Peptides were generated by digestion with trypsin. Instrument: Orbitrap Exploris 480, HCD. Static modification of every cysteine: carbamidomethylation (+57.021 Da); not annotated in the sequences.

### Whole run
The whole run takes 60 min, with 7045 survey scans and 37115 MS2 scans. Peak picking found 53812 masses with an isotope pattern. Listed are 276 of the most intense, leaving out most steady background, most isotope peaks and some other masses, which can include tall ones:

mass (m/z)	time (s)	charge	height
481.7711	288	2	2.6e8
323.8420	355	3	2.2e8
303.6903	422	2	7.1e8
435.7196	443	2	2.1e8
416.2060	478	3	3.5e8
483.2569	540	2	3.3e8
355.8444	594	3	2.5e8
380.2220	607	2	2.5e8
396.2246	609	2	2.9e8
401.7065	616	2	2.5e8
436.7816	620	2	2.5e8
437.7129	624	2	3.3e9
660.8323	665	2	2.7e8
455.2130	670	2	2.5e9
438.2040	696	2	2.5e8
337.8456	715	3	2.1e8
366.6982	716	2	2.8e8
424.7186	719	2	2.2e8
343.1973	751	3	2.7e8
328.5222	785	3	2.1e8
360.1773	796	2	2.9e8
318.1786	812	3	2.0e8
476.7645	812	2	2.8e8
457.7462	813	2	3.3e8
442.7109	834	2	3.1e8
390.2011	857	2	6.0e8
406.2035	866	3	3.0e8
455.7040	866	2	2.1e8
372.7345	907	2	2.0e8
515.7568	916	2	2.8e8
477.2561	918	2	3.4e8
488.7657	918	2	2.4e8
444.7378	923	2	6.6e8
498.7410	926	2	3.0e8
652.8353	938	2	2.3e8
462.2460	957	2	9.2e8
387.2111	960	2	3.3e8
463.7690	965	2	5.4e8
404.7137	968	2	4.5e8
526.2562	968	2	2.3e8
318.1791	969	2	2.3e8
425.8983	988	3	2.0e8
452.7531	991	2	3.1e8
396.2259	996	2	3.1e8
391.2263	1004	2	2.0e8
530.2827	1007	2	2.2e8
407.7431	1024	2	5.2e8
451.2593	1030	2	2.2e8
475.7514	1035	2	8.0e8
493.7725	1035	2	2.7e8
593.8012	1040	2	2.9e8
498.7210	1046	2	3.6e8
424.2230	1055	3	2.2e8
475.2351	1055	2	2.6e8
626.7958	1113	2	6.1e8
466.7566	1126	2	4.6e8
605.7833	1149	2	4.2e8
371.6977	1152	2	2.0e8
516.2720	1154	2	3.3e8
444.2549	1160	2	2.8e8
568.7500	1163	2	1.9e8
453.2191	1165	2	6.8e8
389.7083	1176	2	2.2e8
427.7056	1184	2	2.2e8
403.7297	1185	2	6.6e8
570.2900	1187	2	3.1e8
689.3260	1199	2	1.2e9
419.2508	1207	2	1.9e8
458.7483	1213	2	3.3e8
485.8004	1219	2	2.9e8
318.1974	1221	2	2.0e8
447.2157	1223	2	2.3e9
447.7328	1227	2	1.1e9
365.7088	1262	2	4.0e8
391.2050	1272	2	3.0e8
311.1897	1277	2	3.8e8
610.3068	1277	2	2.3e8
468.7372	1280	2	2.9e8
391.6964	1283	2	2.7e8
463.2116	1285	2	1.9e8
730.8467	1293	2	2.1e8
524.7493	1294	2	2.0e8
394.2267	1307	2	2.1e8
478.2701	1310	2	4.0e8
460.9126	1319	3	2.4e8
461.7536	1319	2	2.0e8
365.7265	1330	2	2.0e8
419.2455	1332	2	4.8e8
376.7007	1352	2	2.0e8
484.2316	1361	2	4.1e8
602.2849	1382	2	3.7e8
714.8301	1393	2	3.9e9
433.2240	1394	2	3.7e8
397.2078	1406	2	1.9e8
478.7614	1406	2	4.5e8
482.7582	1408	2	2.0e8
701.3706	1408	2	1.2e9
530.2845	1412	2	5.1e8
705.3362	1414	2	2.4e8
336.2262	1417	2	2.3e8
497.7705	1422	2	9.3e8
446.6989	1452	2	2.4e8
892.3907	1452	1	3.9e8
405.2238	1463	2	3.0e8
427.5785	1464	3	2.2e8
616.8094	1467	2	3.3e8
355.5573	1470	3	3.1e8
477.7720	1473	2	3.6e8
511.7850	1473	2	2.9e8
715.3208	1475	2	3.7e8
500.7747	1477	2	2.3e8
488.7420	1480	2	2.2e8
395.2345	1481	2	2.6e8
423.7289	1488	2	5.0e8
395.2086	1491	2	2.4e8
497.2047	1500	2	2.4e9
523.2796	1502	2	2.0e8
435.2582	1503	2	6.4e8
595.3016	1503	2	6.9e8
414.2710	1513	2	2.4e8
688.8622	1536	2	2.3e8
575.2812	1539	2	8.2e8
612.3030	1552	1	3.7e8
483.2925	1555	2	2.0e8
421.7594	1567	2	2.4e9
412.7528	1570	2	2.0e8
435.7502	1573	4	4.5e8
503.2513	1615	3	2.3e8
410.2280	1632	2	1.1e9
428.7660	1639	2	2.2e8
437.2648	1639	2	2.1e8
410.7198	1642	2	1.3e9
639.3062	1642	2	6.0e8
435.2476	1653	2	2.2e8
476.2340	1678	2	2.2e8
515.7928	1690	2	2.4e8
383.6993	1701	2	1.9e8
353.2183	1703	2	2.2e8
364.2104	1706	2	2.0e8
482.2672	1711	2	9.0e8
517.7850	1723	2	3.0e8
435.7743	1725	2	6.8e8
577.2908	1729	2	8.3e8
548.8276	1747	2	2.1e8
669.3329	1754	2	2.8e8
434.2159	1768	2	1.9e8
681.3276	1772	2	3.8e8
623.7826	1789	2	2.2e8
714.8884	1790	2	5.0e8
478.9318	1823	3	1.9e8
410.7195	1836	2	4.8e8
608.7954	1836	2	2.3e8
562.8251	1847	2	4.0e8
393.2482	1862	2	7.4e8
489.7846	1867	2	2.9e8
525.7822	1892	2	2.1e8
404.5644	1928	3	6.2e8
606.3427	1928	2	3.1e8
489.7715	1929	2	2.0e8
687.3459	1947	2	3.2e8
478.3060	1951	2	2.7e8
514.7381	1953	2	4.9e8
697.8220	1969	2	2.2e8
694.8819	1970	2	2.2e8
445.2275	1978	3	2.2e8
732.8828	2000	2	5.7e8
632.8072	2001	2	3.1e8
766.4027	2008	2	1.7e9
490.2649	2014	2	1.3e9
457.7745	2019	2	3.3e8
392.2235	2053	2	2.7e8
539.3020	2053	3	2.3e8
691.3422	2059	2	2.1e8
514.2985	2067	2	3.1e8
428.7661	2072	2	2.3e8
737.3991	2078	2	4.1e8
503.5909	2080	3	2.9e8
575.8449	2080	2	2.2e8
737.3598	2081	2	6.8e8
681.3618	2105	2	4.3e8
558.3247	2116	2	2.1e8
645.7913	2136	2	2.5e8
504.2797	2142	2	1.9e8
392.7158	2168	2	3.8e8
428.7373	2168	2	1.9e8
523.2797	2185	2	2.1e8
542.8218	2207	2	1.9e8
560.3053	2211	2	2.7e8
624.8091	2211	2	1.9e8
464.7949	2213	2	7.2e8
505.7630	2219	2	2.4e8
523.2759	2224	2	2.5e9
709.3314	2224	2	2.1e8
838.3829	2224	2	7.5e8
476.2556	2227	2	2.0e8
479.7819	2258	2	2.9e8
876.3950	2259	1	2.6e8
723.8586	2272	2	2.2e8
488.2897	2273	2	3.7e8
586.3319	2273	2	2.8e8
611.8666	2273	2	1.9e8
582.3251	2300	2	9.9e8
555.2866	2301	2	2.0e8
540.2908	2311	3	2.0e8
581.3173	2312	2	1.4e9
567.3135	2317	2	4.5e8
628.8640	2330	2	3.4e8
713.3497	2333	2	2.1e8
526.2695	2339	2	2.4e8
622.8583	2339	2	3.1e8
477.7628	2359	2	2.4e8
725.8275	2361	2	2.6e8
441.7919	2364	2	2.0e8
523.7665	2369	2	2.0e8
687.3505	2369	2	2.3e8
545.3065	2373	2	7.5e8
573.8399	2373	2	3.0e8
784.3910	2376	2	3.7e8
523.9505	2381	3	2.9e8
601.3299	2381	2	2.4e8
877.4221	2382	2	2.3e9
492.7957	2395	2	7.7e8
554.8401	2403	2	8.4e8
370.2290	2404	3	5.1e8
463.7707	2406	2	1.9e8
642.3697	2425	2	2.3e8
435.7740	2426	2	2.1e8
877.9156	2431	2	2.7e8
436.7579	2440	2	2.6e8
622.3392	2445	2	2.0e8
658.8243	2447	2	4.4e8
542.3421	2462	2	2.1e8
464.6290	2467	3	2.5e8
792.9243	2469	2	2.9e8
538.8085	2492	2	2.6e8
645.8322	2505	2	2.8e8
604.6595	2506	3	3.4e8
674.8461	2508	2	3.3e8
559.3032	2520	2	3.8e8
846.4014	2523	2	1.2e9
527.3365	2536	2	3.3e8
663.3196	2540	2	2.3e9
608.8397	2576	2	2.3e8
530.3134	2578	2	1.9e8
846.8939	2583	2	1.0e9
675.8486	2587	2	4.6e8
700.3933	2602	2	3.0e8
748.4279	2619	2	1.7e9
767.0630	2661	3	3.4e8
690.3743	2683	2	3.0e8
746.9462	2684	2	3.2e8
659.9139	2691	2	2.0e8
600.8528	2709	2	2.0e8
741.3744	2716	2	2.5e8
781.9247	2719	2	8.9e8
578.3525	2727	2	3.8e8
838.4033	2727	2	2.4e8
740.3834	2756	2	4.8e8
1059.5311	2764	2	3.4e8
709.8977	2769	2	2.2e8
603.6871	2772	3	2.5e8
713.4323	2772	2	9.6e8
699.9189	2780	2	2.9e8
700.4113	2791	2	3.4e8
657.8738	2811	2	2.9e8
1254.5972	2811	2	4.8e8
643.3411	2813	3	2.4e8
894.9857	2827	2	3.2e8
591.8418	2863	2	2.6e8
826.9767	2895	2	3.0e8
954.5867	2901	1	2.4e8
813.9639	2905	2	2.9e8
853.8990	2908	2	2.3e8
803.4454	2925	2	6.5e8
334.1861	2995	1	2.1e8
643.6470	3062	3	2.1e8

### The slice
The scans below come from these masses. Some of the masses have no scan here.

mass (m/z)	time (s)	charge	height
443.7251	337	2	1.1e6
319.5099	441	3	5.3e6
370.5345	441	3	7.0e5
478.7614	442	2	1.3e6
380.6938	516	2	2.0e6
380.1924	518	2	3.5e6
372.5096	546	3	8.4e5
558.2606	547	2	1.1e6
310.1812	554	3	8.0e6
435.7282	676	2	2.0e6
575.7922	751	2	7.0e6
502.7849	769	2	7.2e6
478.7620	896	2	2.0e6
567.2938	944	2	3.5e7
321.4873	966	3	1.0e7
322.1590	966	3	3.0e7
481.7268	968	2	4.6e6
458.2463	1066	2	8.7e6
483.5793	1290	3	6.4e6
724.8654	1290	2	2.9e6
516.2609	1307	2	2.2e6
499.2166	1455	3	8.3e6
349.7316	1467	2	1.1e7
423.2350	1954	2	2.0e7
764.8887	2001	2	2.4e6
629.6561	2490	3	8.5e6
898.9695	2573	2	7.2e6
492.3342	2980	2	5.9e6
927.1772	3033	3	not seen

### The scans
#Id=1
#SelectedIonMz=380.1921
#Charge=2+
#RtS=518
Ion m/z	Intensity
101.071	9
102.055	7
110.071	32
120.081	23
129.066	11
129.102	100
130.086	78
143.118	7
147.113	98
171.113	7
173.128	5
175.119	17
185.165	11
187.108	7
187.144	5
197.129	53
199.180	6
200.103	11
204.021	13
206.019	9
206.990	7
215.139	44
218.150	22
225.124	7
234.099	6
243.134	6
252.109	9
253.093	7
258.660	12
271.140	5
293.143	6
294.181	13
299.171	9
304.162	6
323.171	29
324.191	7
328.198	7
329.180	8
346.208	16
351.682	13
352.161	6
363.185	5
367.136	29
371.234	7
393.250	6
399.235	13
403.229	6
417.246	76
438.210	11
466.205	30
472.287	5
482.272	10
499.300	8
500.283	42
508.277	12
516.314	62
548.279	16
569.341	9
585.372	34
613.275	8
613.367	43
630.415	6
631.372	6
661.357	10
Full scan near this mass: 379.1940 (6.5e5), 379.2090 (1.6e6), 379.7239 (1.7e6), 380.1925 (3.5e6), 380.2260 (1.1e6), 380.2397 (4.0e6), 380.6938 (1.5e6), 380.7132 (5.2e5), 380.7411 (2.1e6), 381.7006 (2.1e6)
Proposed sequence: GGHDVFK (prob. 99%)
Peaks accounted for:
| m/z | ion |
|---|---|
| 147.113 | y1 |
| 294.181 | y2 |
| 393.250 | y3 |
| 508.277 | y4 |
| 323.171 | y5++ |
| 351.682 | y6++ |
| 252.109 | b3 |
| 367.136 | b4 |
| 466.205 | b5 |
| 613.275 | b6 |
| 129.102 | y1-H2O |
| 130.086 | y1-NH3 |
| 234.099 | b3-H2O |
| 438.210 | a5 |
| 352.161 | int(HDV) |
| 110.071 | imm. H |
| 120.081 | imm. F |

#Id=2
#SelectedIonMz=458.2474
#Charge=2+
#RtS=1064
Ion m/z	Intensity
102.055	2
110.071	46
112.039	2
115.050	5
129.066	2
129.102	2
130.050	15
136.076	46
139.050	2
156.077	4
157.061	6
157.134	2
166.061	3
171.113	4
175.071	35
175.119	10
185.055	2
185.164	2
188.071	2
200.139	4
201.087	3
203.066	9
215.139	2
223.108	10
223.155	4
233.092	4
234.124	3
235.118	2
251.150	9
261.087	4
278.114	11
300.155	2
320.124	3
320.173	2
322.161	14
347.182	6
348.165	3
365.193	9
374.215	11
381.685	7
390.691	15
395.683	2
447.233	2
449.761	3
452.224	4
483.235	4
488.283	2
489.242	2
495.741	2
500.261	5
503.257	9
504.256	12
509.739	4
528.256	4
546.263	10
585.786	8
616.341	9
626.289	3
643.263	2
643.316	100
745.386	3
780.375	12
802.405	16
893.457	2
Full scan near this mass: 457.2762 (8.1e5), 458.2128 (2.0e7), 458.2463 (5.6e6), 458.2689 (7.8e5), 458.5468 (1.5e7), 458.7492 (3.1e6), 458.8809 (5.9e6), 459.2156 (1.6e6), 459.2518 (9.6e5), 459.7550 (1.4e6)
Proposed sequence: IGEQELAR (prob. 75%); another sequence or form (prob. 25%)
Peaks accounted for:
| m/z | ion |
|---|---|
| 175.119 | y1 |
| 488.283 | y4 |
| 616.341 | y5 |
| 745.386 | y6 |
| 802.405 | y7 |
| 171.113 | b2 |
| 300.155 | b3 |
| 102.055 | imm. E |

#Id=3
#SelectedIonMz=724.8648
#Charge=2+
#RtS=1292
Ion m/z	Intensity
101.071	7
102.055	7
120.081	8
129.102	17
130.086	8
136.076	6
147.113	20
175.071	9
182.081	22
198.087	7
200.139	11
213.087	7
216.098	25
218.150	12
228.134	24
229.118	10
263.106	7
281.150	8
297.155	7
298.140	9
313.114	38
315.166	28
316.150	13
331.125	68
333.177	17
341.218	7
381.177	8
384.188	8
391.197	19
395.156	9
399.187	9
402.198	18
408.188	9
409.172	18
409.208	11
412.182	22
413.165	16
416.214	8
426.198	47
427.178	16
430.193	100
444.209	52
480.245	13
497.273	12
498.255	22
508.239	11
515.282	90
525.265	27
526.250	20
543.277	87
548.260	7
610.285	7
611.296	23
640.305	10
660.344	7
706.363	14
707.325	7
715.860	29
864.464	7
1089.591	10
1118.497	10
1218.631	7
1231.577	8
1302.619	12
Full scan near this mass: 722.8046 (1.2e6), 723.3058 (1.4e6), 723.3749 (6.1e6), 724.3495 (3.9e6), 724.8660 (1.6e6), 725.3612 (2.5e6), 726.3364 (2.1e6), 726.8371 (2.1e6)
Proposed sequence: ETESSAVREELAK (prob. 90%)
Peaks accounted for:
| m/z | ion |
|---|---|
| 147.113 | y1 |
| 218.150 | y2 |
| 1089.591 | y10 |
| 1218.631 | y11 |
| 660.344 | y12++ |
| 1118.497 | b10 |
| 1231.577 | b11 |
| 1302.619 | b12 |
| 129.102 | y1-H2O |
| 130.086 | y1-NH3 |
| 200.139 | y2-H2O |
| 213.087 | b2-H2O |
| 102.055 | a1 |
| 715.860 | parent-H2O++ |

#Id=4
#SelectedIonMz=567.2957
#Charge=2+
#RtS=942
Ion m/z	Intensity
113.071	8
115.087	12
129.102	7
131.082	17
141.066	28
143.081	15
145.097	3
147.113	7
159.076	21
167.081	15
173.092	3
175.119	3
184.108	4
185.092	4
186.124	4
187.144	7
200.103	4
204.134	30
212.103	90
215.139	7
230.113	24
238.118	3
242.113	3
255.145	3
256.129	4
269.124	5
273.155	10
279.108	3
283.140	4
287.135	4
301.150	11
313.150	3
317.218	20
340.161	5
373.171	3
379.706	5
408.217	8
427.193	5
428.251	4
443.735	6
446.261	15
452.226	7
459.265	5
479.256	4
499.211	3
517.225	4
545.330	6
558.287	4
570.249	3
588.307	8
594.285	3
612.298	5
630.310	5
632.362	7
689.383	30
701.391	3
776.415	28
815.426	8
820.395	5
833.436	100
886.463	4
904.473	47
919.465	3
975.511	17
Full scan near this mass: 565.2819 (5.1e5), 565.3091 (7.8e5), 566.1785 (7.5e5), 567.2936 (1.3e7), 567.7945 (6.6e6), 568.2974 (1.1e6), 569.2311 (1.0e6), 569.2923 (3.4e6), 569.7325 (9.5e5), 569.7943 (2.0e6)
Proposed sequence: GTAAGSGSVEIGK (prob. 99%)
Peaks accounted for:
| m/z | ion |
|---|---|
| 147.113 | y1 |
| 204.134 | y2 |
| 317.218 | y3 |
| 446.261 | y4 |
| 545.330 | y5 |
| 632.362 | y6 |
| 689.383 | y7 |
| 776.415 | y8 |
| 833.436 | y9 |
| 904.473 | y10 |
| 975.511 | y11 |
| 159.076 | b2 |
| 230.113 | b3 |
| 301.150 | b4 |
| 129.102 | y1-H2O |
| 186.124 | y2-H2O |
| 428.251 | y4-H2O |
| 379.706 | y8-H2O++ |
| 815.426 | y9-H2O |
| 408.217 | y9-H2O++ |
| 886.463 | y10-H2O |
| 443.735 | y10-H2O++ |
| 479.256 | y11-H2O++ |
| 141.066 | b2-H2O |
| 212.103 | b3-H2O |
| 283.140 | b4-H2O |
| 340.161 | b5-H2O |
| 427.193 | b6-H2O |
| 131.082 | a2 |
| 273.155 | a4 |
| 558.287 | parent-H2O++ |
| 115.087 | int(AA-CO) |
| 143.081 | int(AA) |
| 145.097 | int(TA-CO) |
| 173.092 | int(TA) |
| 200.103 | int(AAG) |
| 287.135 | int(AAGS) |
| 373.171 | int(GSVE) |

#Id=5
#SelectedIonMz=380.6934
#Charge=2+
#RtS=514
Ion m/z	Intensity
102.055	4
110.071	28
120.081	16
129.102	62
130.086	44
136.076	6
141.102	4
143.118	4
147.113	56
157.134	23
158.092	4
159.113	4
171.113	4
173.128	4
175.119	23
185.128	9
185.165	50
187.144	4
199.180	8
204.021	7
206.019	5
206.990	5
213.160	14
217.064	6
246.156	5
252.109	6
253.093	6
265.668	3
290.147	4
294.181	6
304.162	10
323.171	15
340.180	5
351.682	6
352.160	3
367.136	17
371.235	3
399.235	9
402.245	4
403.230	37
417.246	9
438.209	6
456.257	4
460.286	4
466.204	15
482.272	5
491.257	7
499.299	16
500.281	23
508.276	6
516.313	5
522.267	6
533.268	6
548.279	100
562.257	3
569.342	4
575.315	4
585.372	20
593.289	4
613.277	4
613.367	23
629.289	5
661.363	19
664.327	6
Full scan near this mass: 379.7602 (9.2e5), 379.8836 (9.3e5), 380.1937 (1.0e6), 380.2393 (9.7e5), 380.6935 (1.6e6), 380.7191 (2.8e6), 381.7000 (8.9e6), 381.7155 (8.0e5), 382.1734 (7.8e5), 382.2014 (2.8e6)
Proposed sequence: GGHDVFK isolated at M+1 (prob. 99%)
Peaks accounted for:
| m/z | ion |
|---|---|
| 147.113 | y1 |
| 294.181 | y2 |
| 508.276 | y4 |
| 323.171 | y5++ |
| 351.682 | y6++ |
| 252.109 | b3 |
| 367.136 | b4 |
| 466.204 | b5 |
| 613.277 | b6 |
| 129.102 | y1-H2O |
| 130.086 | y1-NH3 |
| 438.209 | a5 |
| 352.160 | int(HDV) |
| 110.071 | imm. H |
| 120.081 | imm. F |

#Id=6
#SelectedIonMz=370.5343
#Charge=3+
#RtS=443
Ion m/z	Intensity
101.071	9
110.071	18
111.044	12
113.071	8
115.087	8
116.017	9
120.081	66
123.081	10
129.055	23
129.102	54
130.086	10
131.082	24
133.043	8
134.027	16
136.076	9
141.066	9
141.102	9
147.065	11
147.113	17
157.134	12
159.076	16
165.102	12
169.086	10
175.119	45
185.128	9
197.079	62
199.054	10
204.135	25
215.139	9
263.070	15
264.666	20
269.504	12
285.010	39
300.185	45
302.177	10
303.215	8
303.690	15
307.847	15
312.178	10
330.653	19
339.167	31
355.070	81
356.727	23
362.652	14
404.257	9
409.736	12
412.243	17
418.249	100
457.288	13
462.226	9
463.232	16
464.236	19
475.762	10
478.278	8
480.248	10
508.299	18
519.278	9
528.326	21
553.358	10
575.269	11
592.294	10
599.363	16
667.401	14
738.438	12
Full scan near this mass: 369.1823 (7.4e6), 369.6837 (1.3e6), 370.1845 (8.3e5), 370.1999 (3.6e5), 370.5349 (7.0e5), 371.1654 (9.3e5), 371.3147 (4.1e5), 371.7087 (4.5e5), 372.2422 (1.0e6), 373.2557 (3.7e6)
Proposed sequence: ASDPANHLKR isolated at M+1 (prob. 99%)
Peaks accounted for:
| m/z | ion |
|---|---|
| 175.119 | y1 |
| 303.215 | y2 |
| 553.358 | y4 |
| 667.401 | y5 |
| 738.438 | y6 |
| 418.249 | y7++ |
| 475.762 | y8++ |
| 519.278 | y9++ |
| 159.076 | b2 |
| 409.736 | y7-NH3++ |
| 141.066 | b2-H2O |
| 131.082 | a2 |
| 110.071 | imm. H |

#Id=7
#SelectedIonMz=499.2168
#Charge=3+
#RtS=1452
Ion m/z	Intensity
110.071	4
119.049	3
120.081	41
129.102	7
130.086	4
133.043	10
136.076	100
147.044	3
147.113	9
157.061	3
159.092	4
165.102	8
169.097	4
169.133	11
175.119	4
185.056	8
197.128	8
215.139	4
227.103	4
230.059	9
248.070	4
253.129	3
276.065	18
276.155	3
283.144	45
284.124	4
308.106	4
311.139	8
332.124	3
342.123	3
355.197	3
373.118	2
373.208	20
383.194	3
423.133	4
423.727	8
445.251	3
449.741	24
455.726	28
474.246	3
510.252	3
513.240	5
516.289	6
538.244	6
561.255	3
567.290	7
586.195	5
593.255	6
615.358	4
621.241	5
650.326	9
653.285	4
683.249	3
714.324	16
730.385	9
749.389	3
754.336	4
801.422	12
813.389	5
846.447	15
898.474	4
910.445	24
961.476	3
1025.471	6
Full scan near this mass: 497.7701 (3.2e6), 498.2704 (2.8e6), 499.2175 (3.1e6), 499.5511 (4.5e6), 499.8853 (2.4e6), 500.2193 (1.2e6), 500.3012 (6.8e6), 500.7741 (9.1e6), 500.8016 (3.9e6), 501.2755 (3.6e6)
Proposed sequence: YFCDPVM(ox)GHPEK (prob. 99%)
Peaks accounted for:
| m/z | ion |
|---|---|
| 147.113 | y1 |
| 276.155 | y2 |
| 373.208 | y3 |
| 567.290 | y5 |
| 714.324 | y6 |
| 813.389 | y7 |
| 910.445 | y8 |
| 455.726 | y8++ |
| 1025.471 | y9 |
| 513.240 | y9++ |
| 593.255 | y10++ |
| 311.139 | b2 |
| 586.195 | b4 |
| 683.249 | b5 |
| 129.102 | y1-H2O |
| 130.086 | y1-NH3 |
| 355.197 | y3-H2O |
| 650.326 | y6-CH4SO |
| 749.389 | y7-CH4SO |
| 846.447 | y8-CH4SO |
| 423.727 | y8-CH4SO++ |
| 961.476 | y9-CH4SO |
| 561.255 | y10-CH4SO++ |
| 283.144 | a2 |
| 169.133 | int(PV-CO) |
| 197.128 | int(PV) |
| 227.103 | int(PE) |
| 248.070 | int(CD-CO) |
| 276.065 | int(CD) |
| 308.106 | int(FC) |
| 342.123 | int(M(ox)GH) |
| 373.118 | int(CDP) |
| 423.133 | int(FCD) |
| 538.244 | int(PVM(ox)GH) |
| 110.071 | imm. H |
| 120.081 | imm. F |
| 133.043 | imm. C(cam) |
| 136.076 | imm. Y |

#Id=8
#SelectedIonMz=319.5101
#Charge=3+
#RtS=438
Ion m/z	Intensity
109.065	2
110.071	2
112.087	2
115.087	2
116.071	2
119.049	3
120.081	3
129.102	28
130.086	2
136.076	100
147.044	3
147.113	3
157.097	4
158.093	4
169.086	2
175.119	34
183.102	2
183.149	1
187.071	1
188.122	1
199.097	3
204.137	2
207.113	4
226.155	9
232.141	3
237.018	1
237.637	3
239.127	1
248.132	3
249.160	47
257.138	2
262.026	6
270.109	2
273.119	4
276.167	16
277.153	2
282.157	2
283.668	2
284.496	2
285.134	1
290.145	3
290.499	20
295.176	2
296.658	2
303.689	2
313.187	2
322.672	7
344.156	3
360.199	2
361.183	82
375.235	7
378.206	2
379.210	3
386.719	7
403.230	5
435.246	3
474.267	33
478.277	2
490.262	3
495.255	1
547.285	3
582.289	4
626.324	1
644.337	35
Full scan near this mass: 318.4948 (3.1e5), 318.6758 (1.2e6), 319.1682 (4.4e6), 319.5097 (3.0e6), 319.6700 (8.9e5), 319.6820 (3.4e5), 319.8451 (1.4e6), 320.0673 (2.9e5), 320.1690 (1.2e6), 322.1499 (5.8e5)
Proposed sequence: SPKPGDVTR (prob. 99%)
Peaks accounted for:
| m/z | ion |
|---|---|
| 175.119 | y1 |
| 276.167 | y2 |
| 375.235 | y3 |
| 188.122 | y3++ |
| 490.262 | y4 |
| 547.285 | y5 |
| 644.337 | y6 |
| 322.672 | y6++ |
| 386.719 | y7++ |
| 435.246 | y8++ |
| 290.499 | y8+++ |
| 313.187 | b3 |
| 157.097 | b3++ |
| 582.289 | b6 |
| 158.093 | y1-NH3 |
| 626.324 | y6-H2O |
| 378.206 | y7-NH3++ |
| 295.176 | b3-H2O |
| 270.109 | int(PGD) |
| 495.255 | int(PKPGD) |
| 112.087 | imm. R-NH3 |

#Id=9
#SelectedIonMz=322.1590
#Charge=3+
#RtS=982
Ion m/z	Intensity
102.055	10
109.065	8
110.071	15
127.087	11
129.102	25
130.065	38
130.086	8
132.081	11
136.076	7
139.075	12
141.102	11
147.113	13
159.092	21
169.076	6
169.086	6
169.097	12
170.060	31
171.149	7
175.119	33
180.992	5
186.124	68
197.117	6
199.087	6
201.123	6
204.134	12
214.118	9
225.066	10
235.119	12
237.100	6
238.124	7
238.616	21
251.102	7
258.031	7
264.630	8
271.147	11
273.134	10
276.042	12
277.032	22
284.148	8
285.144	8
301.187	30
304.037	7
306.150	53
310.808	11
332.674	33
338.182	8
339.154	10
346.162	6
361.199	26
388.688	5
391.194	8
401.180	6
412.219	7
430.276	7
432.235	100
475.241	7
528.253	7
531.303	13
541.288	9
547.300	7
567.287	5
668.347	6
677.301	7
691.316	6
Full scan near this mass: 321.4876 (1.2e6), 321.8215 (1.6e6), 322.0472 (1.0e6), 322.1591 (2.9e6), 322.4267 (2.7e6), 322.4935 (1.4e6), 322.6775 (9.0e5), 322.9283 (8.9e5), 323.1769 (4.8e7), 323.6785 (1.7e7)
Proposed sequence: WVSDHYR isolated at M+2 (prob. 65%); another sequence or form (prob. 35%)
Peaks accounted for:
| m/z | ion |
|---|---|
| 175.119 | y1 |
| 338.182 | y2 |
| 475.241 | y3 |
| 238.124 | y3++ |
| 677.301 | y5 |
| 339.154 | y5++ |
| 388.688 | y6++ |
| 110.071 | imm. H |
| 136.076 | imm. Y |
| 159.092 | imm. W |

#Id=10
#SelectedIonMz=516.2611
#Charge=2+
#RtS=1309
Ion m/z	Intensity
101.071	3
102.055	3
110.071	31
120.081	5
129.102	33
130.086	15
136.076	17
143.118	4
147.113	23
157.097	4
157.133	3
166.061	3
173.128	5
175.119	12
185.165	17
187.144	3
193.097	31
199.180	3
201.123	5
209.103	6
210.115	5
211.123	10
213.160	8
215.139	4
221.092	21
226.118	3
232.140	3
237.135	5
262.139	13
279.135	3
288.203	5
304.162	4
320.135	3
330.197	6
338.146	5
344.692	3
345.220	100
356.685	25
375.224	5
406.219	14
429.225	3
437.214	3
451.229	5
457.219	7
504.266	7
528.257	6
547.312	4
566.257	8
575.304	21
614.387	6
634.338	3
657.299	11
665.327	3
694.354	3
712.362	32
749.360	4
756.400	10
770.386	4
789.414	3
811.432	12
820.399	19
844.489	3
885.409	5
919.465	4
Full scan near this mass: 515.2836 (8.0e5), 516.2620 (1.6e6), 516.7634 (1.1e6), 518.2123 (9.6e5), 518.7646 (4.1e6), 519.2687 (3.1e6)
Proposed sequence: GYVHAEIDK (prob. 99%)
Peaks accounted for:
| m/z | ion |
|---|---|
| 147.113 | y1 |
| 262.139 | y2 |
| 375.224 | y3 |
| 504.266 | y4 |
| 575.304 | y5 |
| 712.362 | y6 |
| 356.685 | y6++ |
| 811.432 | y7 |
| 406.219 | y7++ |
| 221.092 | b2 |
| 457.219 | b4 |
| 528.257 | b5 |
| 657.299 | b6 |
| 770.386 | b7 |
| 885.409 | b8 |
| 129.102 | y1-H2O |
| 130.086 | y1-NH3 |
| 694.354 | y6-H2O |
| 193.097 | a2 |
| 429.225 | a4 |
| 209.103 | int(HA) |
| 237.135 | int(VH) |
| 320.135 | int(HAE-H2O) |
| 338.146 | int(HAE) |
| 437.214 | int(VHAE) |
| 451.229 | int(HAEI) |
| 102.055 | imm. E |
| 110.071 | imm. H |
| 136.076 | imm. Y |

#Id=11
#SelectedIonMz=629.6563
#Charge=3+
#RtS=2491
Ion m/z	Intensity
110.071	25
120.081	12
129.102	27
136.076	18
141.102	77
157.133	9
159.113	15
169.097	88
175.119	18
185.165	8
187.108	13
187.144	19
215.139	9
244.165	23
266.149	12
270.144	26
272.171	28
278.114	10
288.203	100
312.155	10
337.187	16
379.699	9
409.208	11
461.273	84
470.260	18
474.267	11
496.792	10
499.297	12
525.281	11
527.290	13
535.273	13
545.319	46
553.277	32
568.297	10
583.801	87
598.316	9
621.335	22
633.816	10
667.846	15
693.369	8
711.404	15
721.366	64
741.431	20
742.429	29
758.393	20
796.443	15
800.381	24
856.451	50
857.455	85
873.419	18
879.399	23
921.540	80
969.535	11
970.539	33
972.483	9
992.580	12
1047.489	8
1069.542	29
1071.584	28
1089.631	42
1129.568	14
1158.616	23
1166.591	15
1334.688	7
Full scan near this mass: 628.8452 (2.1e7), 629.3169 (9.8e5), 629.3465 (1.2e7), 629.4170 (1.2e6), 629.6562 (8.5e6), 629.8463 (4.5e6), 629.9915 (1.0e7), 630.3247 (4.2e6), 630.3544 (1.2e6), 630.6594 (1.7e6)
Proposed sequence: KGGYFPAPPVDHFADLR (prob. 99%)
Peaks accounted for:
| m/z | ion |
|---|---|
| 175.119 | y1 |
| 288.203 | y2 |
| 474.267 | y4 |
| 621.335 | y5 |
| 758.393 | y6 |
| 379.699 | y6++ |
| 873.419 | y7 |
| 972.483 | y8 |
| 1069.542 | y9 |
| 535.273 | y9++ |
| 1166.591 | y10 |
| 583.801 | y10++ |
| 1334.688 | y12 |
| 667.846 | y12++ |
| 553.277 | b5 |
| 721.366 | b7 |
| 1129.568 | b11 |
| 633.816 | b12++ |
| 800.381 | b15++ |
| 169.097 | b2-NH3 |
| 525.281 | a5 |
| 693.369 | a7 |
| 266.149 | int(PAP) |
| 278.114 | int(GGY) |
| 312.155 | int(PVD) |
| 409.208 | int(PPVD) |
| 110.071 | imm. H |
| 120.081 | imm. F |
| 136.076 | imm. Y |

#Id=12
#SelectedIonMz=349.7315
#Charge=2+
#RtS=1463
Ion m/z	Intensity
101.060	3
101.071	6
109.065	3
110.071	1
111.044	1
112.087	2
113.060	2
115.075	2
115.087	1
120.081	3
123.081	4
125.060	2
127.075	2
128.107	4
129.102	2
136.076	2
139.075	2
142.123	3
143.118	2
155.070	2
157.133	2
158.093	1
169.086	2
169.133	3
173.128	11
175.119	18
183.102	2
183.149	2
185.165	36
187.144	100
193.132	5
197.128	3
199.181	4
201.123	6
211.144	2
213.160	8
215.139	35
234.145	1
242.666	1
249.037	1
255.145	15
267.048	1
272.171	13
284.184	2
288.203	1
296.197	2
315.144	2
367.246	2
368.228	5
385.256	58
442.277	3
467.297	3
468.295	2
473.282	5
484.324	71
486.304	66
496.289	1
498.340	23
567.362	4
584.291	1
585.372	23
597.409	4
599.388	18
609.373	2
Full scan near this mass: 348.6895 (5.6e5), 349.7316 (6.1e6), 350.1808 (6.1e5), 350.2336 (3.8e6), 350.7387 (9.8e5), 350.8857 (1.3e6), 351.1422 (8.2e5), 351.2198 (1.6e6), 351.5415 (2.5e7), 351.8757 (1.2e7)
Proposed sequence: unassigned

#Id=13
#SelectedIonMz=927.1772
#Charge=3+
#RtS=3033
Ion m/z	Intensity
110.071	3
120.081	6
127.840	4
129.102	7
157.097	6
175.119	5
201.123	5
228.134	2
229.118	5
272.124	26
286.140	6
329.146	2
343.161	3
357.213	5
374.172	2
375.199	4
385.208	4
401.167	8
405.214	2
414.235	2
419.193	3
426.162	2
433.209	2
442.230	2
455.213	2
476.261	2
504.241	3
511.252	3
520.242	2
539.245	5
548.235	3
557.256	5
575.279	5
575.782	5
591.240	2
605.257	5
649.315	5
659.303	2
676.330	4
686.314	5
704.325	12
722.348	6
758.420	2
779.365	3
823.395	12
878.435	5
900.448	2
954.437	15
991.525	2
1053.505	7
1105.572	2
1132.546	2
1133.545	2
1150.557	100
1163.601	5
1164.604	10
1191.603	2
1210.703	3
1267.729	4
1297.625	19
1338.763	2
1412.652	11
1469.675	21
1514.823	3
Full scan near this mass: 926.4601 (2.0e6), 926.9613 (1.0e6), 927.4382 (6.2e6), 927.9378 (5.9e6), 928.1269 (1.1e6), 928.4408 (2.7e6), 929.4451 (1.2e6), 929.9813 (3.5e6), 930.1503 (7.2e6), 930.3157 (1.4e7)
Proposed sequence: no confident match

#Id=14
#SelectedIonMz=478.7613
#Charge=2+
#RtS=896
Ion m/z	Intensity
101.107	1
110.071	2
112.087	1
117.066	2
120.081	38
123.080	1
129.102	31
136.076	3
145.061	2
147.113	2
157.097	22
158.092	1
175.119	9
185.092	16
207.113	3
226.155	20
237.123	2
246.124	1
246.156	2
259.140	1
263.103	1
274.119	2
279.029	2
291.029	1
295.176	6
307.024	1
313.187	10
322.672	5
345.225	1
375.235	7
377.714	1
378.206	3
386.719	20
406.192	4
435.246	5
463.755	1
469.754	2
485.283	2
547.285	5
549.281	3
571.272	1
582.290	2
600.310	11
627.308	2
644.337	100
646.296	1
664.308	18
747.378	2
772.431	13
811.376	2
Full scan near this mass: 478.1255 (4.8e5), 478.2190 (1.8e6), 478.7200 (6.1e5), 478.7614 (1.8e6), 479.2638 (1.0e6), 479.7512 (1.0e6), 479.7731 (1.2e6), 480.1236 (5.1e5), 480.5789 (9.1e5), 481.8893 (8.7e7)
Same neutral mass as scan 8, in a different charge state, but 8 min later. Shared peaks include scan 8's b6, y1, y3, y5, y6, y6++, y7++ and y8++.
Proposed sequence: SPKPGDVTR (prob. 99%)
Peaks accounted for:
| m/z | ion |
|---|---|
| 175.119 | y1 |
| 375.235 | y3 |
| 547.285 | y5 |
| 644.337 | y6 |
| 322.672 | y6++ |
| 772.431 | y7 |
| 386.719 | y7++ |
| 435.246 | y8++ |
| 185.092 | b2 |
| 313.187 | b3 |
| 582.290 | b6 |
| 158.092 | y1-NH3 |
| 259.140 | y2-NH3 |
| 237.123 | y4-NH3++ |
| 627.308 | y6-NH3 |
| 377.714 | y7-H2O++ |
| 378.206 | y7-NH3++ |
| 295.176 | b3-H2O |
| 157.097 | a2 |
| 469.754 | parent-H2O++ |
| 226.155 | int(PK) |
| 101.107 | imm. K |
| 112.087 | imm. R-NH3 |

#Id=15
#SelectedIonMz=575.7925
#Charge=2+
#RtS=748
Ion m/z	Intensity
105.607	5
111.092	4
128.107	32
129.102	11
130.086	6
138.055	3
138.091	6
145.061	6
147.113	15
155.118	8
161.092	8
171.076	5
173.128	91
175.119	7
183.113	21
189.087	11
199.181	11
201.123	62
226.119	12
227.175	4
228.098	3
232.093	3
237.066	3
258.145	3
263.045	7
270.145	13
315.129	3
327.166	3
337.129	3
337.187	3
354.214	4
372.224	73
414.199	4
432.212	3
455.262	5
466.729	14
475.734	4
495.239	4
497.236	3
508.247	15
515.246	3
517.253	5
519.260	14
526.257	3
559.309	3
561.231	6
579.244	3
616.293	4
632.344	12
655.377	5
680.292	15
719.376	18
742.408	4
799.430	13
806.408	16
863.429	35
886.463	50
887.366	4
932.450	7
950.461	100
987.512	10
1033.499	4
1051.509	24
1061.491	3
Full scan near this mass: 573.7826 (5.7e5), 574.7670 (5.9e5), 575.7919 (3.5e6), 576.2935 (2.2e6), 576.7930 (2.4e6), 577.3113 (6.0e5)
Proposed sequence: VTSGSSLM(ox)PQK (prob. 99%)
Peaks accounted for:
| m/z | ion |
|---|---|
| 147.113 | y1 |
| 372.224 | y3 |
| 519.260 | y4 |
| 632.344 | y5 |
| 719.376 | y6 |
| 806.408 | y7 |
| 863.429 | y8 |
| 950.461 | y9 |
| 475.734 | y9++ |
| 1051.509 | y10 |
| 526.257 | y10++ |
| 201.123 | b2 |
| 432.212 | b5 |
| 129.102 | y1-H2O |
| 130.086 | y1-NH3 |
| 258.145 | y2-NH3 |
| 354.214 | y3-H2O |
| 455.262 | y4-CH4SO |
| 655.377 | y6-CH4SO |
| 742.408 | y7-CH4SO |
| 799.430 | y8-CH4SO |
| 886.463 | y9-CH4SO |
| 932.450 | y9-H2O |
| 466.729 | y9-H2O++ |
| 987.512 | y10-CH4SO |
| 1033.499 | y10-H2O |
| 517.253 | y10-H2O++ |
| 183.113 | b2-H2O |
| 270.145 | b3-H2O |
| 327.166 | b4-H2O |
| 414.199 | b5-H2O |
| 173.128 | a2 |
| 145.061 | int(SG) |
| 161.092 | int(TS-CO) |
| 171.076 | int(TS-H2O) |
| 189.087 | int(TS) |
| 226.119 | int(PQ) |
| 232.093 | int(SGS) |

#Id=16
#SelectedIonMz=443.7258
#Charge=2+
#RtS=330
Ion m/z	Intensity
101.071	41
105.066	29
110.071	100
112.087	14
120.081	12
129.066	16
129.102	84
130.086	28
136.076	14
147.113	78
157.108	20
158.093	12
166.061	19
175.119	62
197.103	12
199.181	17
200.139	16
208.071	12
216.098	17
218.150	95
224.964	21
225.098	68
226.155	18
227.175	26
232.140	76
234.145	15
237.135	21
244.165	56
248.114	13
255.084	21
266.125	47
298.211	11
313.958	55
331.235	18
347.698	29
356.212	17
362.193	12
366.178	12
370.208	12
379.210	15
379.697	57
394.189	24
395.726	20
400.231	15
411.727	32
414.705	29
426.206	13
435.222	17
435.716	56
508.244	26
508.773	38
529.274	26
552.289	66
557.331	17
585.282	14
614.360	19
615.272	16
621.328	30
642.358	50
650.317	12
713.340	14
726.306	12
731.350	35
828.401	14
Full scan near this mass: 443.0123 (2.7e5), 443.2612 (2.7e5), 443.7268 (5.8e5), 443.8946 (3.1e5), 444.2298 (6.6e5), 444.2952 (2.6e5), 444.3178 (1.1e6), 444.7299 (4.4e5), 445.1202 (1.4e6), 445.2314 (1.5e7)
Proposed sequence: GAHIVM(ox)DK (prob. 99%)
Peaks accounted for:
| m/z | ion |
|---|---|
| 147.113 | y1 |
| 508.244 | y4 |
| 621.328 | y5 |
| 379.697 | y6++ |
| 129.066 | b2 |
| 266.125 | b3 |
| 379.210 | b4 |
| 129.102 | y1-H2O |
| 130.086 | y1-NH3 |
| 557.331 | y5-CH4SO |
| 347.698 | y6-CH4SO++ |
| 248.114 | b3-H2O |
| 101.071 | a2 |
| 411.727 | parent-CH4SO++ |
| 110.071 | imm. H |

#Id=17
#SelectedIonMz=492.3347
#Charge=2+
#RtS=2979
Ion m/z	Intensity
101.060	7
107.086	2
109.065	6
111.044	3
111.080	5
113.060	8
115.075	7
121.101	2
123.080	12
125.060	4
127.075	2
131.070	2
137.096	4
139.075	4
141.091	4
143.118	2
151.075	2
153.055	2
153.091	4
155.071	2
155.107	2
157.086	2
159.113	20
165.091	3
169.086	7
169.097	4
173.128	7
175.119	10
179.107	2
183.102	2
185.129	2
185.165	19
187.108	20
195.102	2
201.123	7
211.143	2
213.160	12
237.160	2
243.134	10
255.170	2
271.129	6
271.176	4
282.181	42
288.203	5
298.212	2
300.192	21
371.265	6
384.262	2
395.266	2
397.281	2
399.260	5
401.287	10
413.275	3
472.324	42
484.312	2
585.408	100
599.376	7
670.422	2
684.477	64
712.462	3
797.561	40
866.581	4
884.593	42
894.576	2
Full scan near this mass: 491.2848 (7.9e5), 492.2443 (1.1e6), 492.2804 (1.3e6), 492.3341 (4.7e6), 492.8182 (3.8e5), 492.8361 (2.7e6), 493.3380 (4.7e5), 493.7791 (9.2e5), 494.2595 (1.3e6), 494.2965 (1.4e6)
Proposed sequence: VSLVLAILR (prob. 99%)
Peaks accounted for:
| m/z | ion |
|---|---|
| 175.119 | y1 |
| 288.203 | y2 |
| 401.287 | y3 |
| 472.324 | y4 |
| 585.408 | y5 |
| 684.477 | y6 |
| 797.561 | y7 |
| 884.593 | y8 |
| 187.108 | b2 |
| 300.192 | b3 |
| 399.260 | b4 |
| 271.176 | y2-NH3 |
| 384.262 | y3-NH3 |
| 866.581 | y8-H2O |
| 169.097 | b2-H2O |
| 282.181 | b3-H2O |
| 159.113 | a2 |
| 371.265 | a4 |
| 173.128 | int(SL-CO) |
| 185.129 | int(LA) |
| 185.165 | int(LV-CO) |
| 201.123 | int(SL) |
| 213.160 | int(LV) |
| 298.212 | int(LAI) |
| 397.281 | int(LVLA) |
| 413.275 | int(SLVL) |

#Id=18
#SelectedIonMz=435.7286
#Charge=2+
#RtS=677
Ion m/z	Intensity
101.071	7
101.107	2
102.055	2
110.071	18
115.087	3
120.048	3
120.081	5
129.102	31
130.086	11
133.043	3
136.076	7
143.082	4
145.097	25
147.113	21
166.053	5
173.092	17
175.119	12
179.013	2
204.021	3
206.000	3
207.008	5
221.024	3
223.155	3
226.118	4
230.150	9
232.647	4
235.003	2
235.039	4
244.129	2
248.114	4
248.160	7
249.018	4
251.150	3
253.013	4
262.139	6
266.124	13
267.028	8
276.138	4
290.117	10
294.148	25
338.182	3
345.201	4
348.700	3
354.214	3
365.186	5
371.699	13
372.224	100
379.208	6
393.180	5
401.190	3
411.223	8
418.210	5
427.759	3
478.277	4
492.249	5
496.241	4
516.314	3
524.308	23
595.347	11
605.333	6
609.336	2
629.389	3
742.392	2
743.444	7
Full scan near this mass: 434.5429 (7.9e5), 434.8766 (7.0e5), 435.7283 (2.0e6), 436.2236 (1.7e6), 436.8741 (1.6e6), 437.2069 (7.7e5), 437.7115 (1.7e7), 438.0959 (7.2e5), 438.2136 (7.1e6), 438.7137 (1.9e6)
Against scan 16, the neutral mass is about 15.99 Da lighter. Shared peaks include that scan's b3, b4 and y1. Shifted by that mass, divided by the ion's charge: that scan's y4 to 492.249, y5 to 605.333, y6++ to 371.699.
Proposed sequence: GAHIVMDK (prob. 99%)
Peaks accounted for:
| m/z | ion |
|---|---|
| 147.113 | y1 |
| 262.139 | y2 |
| 393.180 | y3 |
| 492.249 | y4 |
| 605.333 | y5 |
| 742.392 | y6 |
| 371.699 | y6++ |
| 266.124 | b3 |
| 379.208 | b4 |
| 478.277 | b5 |
| 129.102 | y1-H2O |
| 130.086 | y1-NH3 |
| 244.129 | y2-H2O |
| 248.114 | b3-H2O |
| 101.071 | a2 |
| 101.107 | imm. K |
| 110.071 | imm. H |

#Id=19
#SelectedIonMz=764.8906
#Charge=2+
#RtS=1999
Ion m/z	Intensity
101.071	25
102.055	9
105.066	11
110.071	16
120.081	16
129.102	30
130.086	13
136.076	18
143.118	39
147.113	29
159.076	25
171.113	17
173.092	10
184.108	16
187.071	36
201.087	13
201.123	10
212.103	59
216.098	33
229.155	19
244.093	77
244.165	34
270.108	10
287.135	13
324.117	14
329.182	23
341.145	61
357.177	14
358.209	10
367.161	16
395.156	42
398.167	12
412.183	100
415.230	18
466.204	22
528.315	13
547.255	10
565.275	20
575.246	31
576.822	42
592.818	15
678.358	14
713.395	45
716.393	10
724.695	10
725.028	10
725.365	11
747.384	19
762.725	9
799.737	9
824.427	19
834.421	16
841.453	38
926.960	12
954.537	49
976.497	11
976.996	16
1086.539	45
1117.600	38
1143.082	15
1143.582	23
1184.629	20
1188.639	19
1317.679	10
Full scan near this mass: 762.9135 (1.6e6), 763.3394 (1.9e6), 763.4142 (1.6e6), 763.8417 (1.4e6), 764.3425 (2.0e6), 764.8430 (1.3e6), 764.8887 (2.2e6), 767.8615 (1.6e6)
Proposed sequence: (+26)-ANEAYLQGQLGNPK (prob. 85%); another sequence or form (prob. 15%)
Peaks accounted for:
| m/z | ion |
|---|---|
| 147.113 | y1 |
| 244.165 | y2 |
| 358.209 | y3 |
| 415.230 | y4 |
| 528.315 | y5 |
| 713.395 | y7 |
| 841.453 | y8 |
| 954.537 | y9 |
| 1117.600 | y10 |
| 1188.639 | y11 |
| 1317.679 | y12 |
| 212.103 | b2 |
| 341.145 | b3 |
| 412.183 | b4 |
| 575.246 | b5 |
| 129.102 | y1-H2O |
| 130.086 | y1-NH3 |
| 824.427 | y8-NH3 |
| 324.117 | b3-NH3 |
| 395.156 | b4-NH3 |
| 184.108 | a2 |
| 547.255 | a5 |
| 143.118 | int(LG-CO) |
| 171.113 | int(LG) |
| 173.092 | int(EA-CO) |
| 201.087 | int(EA) |
| 216.098 | int(NE-CO) |
| 244.093 | int(NE) |
| 101.071 | imm. Q |
| 102.055 | imm. E |
| 136.076 | imm. Y |

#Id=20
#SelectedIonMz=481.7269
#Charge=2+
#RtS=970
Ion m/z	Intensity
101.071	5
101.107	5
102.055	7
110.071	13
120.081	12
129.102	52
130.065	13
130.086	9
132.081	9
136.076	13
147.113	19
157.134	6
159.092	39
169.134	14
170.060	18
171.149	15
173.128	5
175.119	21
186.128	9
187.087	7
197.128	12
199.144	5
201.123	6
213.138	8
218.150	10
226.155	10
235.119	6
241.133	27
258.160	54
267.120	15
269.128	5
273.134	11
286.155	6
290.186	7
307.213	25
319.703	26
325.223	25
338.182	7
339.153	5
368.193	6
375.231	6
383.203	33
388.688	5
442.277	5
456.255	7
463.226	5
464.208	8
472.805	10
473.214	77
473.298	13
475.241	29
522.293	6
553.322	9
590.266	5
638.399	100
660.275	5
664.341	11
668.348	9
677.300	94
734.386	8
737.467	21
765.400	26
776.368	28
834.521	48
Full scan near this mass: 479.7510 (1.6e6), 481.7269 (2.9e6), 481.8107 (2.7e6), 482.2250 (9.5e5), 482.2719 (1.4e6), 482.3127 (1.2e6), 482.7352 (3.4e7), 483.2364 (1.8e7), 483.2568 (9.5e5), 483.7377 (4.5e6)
Proposed sequence: WVSDHYR (prob. 99%)
Peaks accounted for:
| m/z | ion |
|---|---|
| 175.119 | y1 |
| 338.182 | y2 |
| 475.241 | y3 |
| 590.266 | y4 |
| 677.300 | y5 |
| 339.153 | y5++ |
| 776.368 | y6 |
| 388.688 | y6++ |
| 286.155 | b2 |
| 660.275 | y5-NH3 |
| 258.160 | a2 |
| 473.214 | parent-NH3++ |
| 110.071 | imm. H |
| 136.076 | imm. Y |
| 159.092 | imm. W |

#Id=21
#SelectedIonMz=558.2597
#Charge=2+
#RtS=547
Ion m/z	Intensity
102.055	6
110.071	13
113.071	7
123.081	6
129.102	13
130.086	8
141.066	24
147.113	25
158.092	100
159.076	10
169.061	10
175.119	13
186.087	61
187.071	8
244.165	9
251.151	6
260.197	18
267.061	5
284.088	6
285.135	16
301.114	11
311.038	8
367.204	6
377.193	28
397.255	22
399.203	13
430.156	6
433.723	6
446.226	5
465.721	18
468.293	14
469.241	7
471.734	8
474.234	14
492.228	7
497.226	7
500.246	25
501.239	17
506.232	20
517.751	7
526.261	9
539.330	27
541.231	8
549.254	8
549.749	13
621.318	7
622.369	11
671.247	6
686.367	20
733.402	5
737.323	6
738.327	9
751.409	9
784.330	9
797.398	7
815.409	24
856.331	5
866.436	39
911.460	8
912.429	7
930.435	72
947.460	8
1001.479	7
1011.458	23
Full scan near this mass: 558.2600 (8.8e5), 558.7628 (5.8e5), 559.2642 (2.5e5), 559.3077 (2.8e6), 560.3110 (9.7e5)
Proposed sequence: NADEM(ox)AAHLK (prob. 99%)
Peaks accounted for:
| m/z | ion |
|---|---|
| 147.113 | y1 |
| 260.197 | y2 |
| 397.255 | y3 |
| 468.293 | y4 |
| 539.330 | y5 |
| 686.367 | y6 |
| 815.409 | y7 |
| 930.435 | y8 |
| 465.721 | y8++ |
| 1001.479 | y9 |
| 501.239 | y9++ |
| 186.087 | b2 |
| 301.114 | b3 |
| 430.156 | b4 |
| 856.331 | b8 |
| 129.102 | y1-H2O |
| 130.086 | y1-NH3 |
| 622.369 | y6-CH4SO |
| 751.409 | y7-CH4SO |
| 797.398 | y7-H2O |
| 399.203 | y7-H2O++ |
| 866.436 | y8-CH4SO |
| 912.429 | y8-H2O |
| 433.723 | y8-CH4SO++ |
| 469.241 | y9-CH4SO++ |
| 169.061 | b2-NH3 |
| 284.088 | b3-NH3 |
| 158.092 | a2 |
| 526.261 | parent-CH4SO++ |
| 549.254 | parent-H2O++ |
| 549.749 | parent-NH3++ |
| 159.076 | int(AD-CO) |
| 187.071 | int(AD) |
| 251.151 | int(HL) |
| 102.055 | imm. E |
| 110.071 | imm. H |

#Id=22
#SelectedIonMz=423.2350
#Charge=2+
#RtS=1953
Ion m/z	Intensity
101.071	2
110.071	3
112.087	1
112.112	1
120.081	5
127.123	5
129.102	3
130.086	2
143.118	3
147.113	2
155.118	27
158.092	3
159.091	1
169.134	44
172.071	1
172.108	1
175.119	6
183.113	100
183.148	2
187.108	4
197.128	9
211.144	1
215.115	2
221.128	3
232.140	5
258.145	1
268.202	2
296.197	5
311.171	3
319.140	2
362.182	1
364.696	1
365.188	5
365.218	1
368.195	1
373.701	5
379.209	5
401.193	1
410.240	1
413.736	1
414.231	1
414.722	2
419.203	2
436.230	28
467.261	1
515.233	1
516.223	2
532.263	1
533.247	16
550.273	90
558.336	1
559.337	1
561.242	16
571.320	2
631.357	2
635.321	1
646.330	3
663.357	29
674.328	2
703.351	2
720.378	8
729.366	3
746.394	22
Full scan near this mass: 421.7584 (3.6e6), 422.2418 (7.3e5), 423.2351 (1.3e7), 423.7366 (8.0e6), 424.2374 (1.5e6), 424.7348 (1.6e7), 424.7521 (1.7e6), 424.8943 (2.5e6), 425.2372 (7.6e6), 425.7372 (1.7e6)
Proposed sequence: (+26)-VGINGFGR (prob. 80%); another sequence or form (prob. 20%)
Peaks accounted for:
| m/z | ion |
|---|---|
| 175.119 | y1 |
| 232.140 | y2 |
| 379.209 | y3 |
| 436.230 | y4 |
| 550.273 | y5 |
| 663.357 | y6 |
| 720.378 | y7 |
| 183.113 | b2 |
| 296.197 | b3 |
| 410.240 | b4 |
| 467.261 | b5 |
| 158.092 | y1-NH3 |
| 215.115 | y2-NH3 |
| 362.182 | y3-NH3 |
| 419.203 | y4-NH3 |
| 533.247 | y5-NH3 |
| 646.330 | y6-NH3 |
| 703.351 | y7-NH3 |
| 155.118 | a2 |
| 268.202 | a3 |
| 414.231 | parent-H2O++ |
| 414.722 | parent-NH3++ |
| 172.071 | int(NG) |
| 319.140 | int(NGF) |
| 112.087 | imm. R-NH3 |
| 120.081 | imm. F |

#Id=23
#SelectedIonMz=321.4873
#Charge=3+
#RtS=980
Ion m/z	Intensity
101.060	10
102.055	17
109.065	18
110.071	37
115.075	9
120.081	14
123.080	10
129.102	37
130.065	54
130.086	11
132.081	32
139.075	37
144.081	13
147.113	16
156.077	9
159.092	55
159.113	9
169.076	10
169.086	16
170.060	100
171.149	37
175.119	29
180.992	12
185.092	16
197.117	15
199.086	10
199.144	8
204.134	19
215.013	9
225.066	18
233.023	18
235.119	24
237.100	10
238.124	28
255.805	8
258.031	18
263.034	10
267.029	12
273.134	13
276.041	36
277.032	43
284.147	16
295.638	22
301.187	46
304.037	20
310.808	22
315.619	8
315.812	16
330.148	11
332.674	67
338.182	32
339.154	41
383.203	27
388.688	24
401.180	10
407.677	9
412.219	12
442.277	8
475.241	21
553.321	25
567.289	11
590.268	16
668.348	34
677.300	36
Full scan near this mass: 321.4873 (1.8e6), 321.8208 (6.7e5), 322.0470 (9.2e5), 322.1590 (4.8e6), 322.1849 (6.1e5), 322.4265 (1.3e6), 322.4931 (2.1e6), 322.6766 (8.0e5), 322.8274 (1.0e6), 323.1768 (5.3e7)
The same neutral mass as scan 20, in a different charge state and at about the same time. Recurring here: scan 20's y1, y2, y3, y4, y5, y5++ and y6++.
Proposed sequence: WVSDHYR (prob. 99%)
Peaks accounted for:
| m/z | ion |
|---|---|
| 175.119 | y1 |
| 338.182 | y2 |
| 475.241 | y3 |
| 238.124 | y3++ |
| 590.268 | y4 |
| 295.638 | y4++ |
| 677.300 | y5 |
| 339.154 | y5++ |
| 388.688 | y6++ |
| 330.148 | y5-H2O++ |
| 315.812 | parent-NH3+++ |
| 110.071 | imm. H |
| 159.092 | imm. W |

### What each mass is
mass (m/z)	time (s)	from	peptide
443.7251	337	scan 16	GAHIVM(ox)DK
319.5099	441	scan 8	SPKPGDVTR
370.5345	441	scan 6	ASDPANHLKR isolated at M+1
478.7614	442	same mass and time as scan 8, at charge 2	SPKPGDVTR
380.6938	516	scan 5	GGHDVFK isolated at M+1
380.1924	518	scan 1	GGHDVFK
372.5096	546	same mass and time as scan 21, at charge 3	NADEM(ox)AAHLK
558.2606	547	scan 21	NADEM(ox)AAHLK
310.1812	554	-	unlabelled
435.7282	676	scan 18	GAHIVMDK
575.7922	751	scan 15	VTSGSSLM(ox)PQK
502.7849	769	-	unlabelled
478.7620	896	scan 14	SPKPGDVTR
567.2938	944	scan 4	GTAAGSGSVEIGK
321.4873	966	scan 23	WVSDHYR
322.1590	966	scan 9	WVSDHYR isolated at M+2 (uncertain)
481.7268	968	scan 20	WVSDHYR
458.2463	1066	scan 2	IGEQELAR (uncertain)
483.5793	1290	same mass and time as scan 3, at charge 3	ETESSAVREELAK
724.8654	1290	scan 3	ETESSAVREELAK
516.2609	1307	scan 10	GYVHAEIDK
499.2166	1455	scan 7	YFCDPVM(ox)GHPEK
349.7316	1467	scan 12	unlabelled
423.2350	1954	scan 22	(+26)-VGINGFGR (uncertain)
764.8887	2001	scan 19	(+26)-ANEAYLQGQLGNPK
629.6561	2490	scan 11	KGGYFPAPPVDHFADLR
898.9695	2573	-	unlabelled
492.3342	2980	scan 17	VSLVLAILR
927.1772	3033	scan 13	unlabelled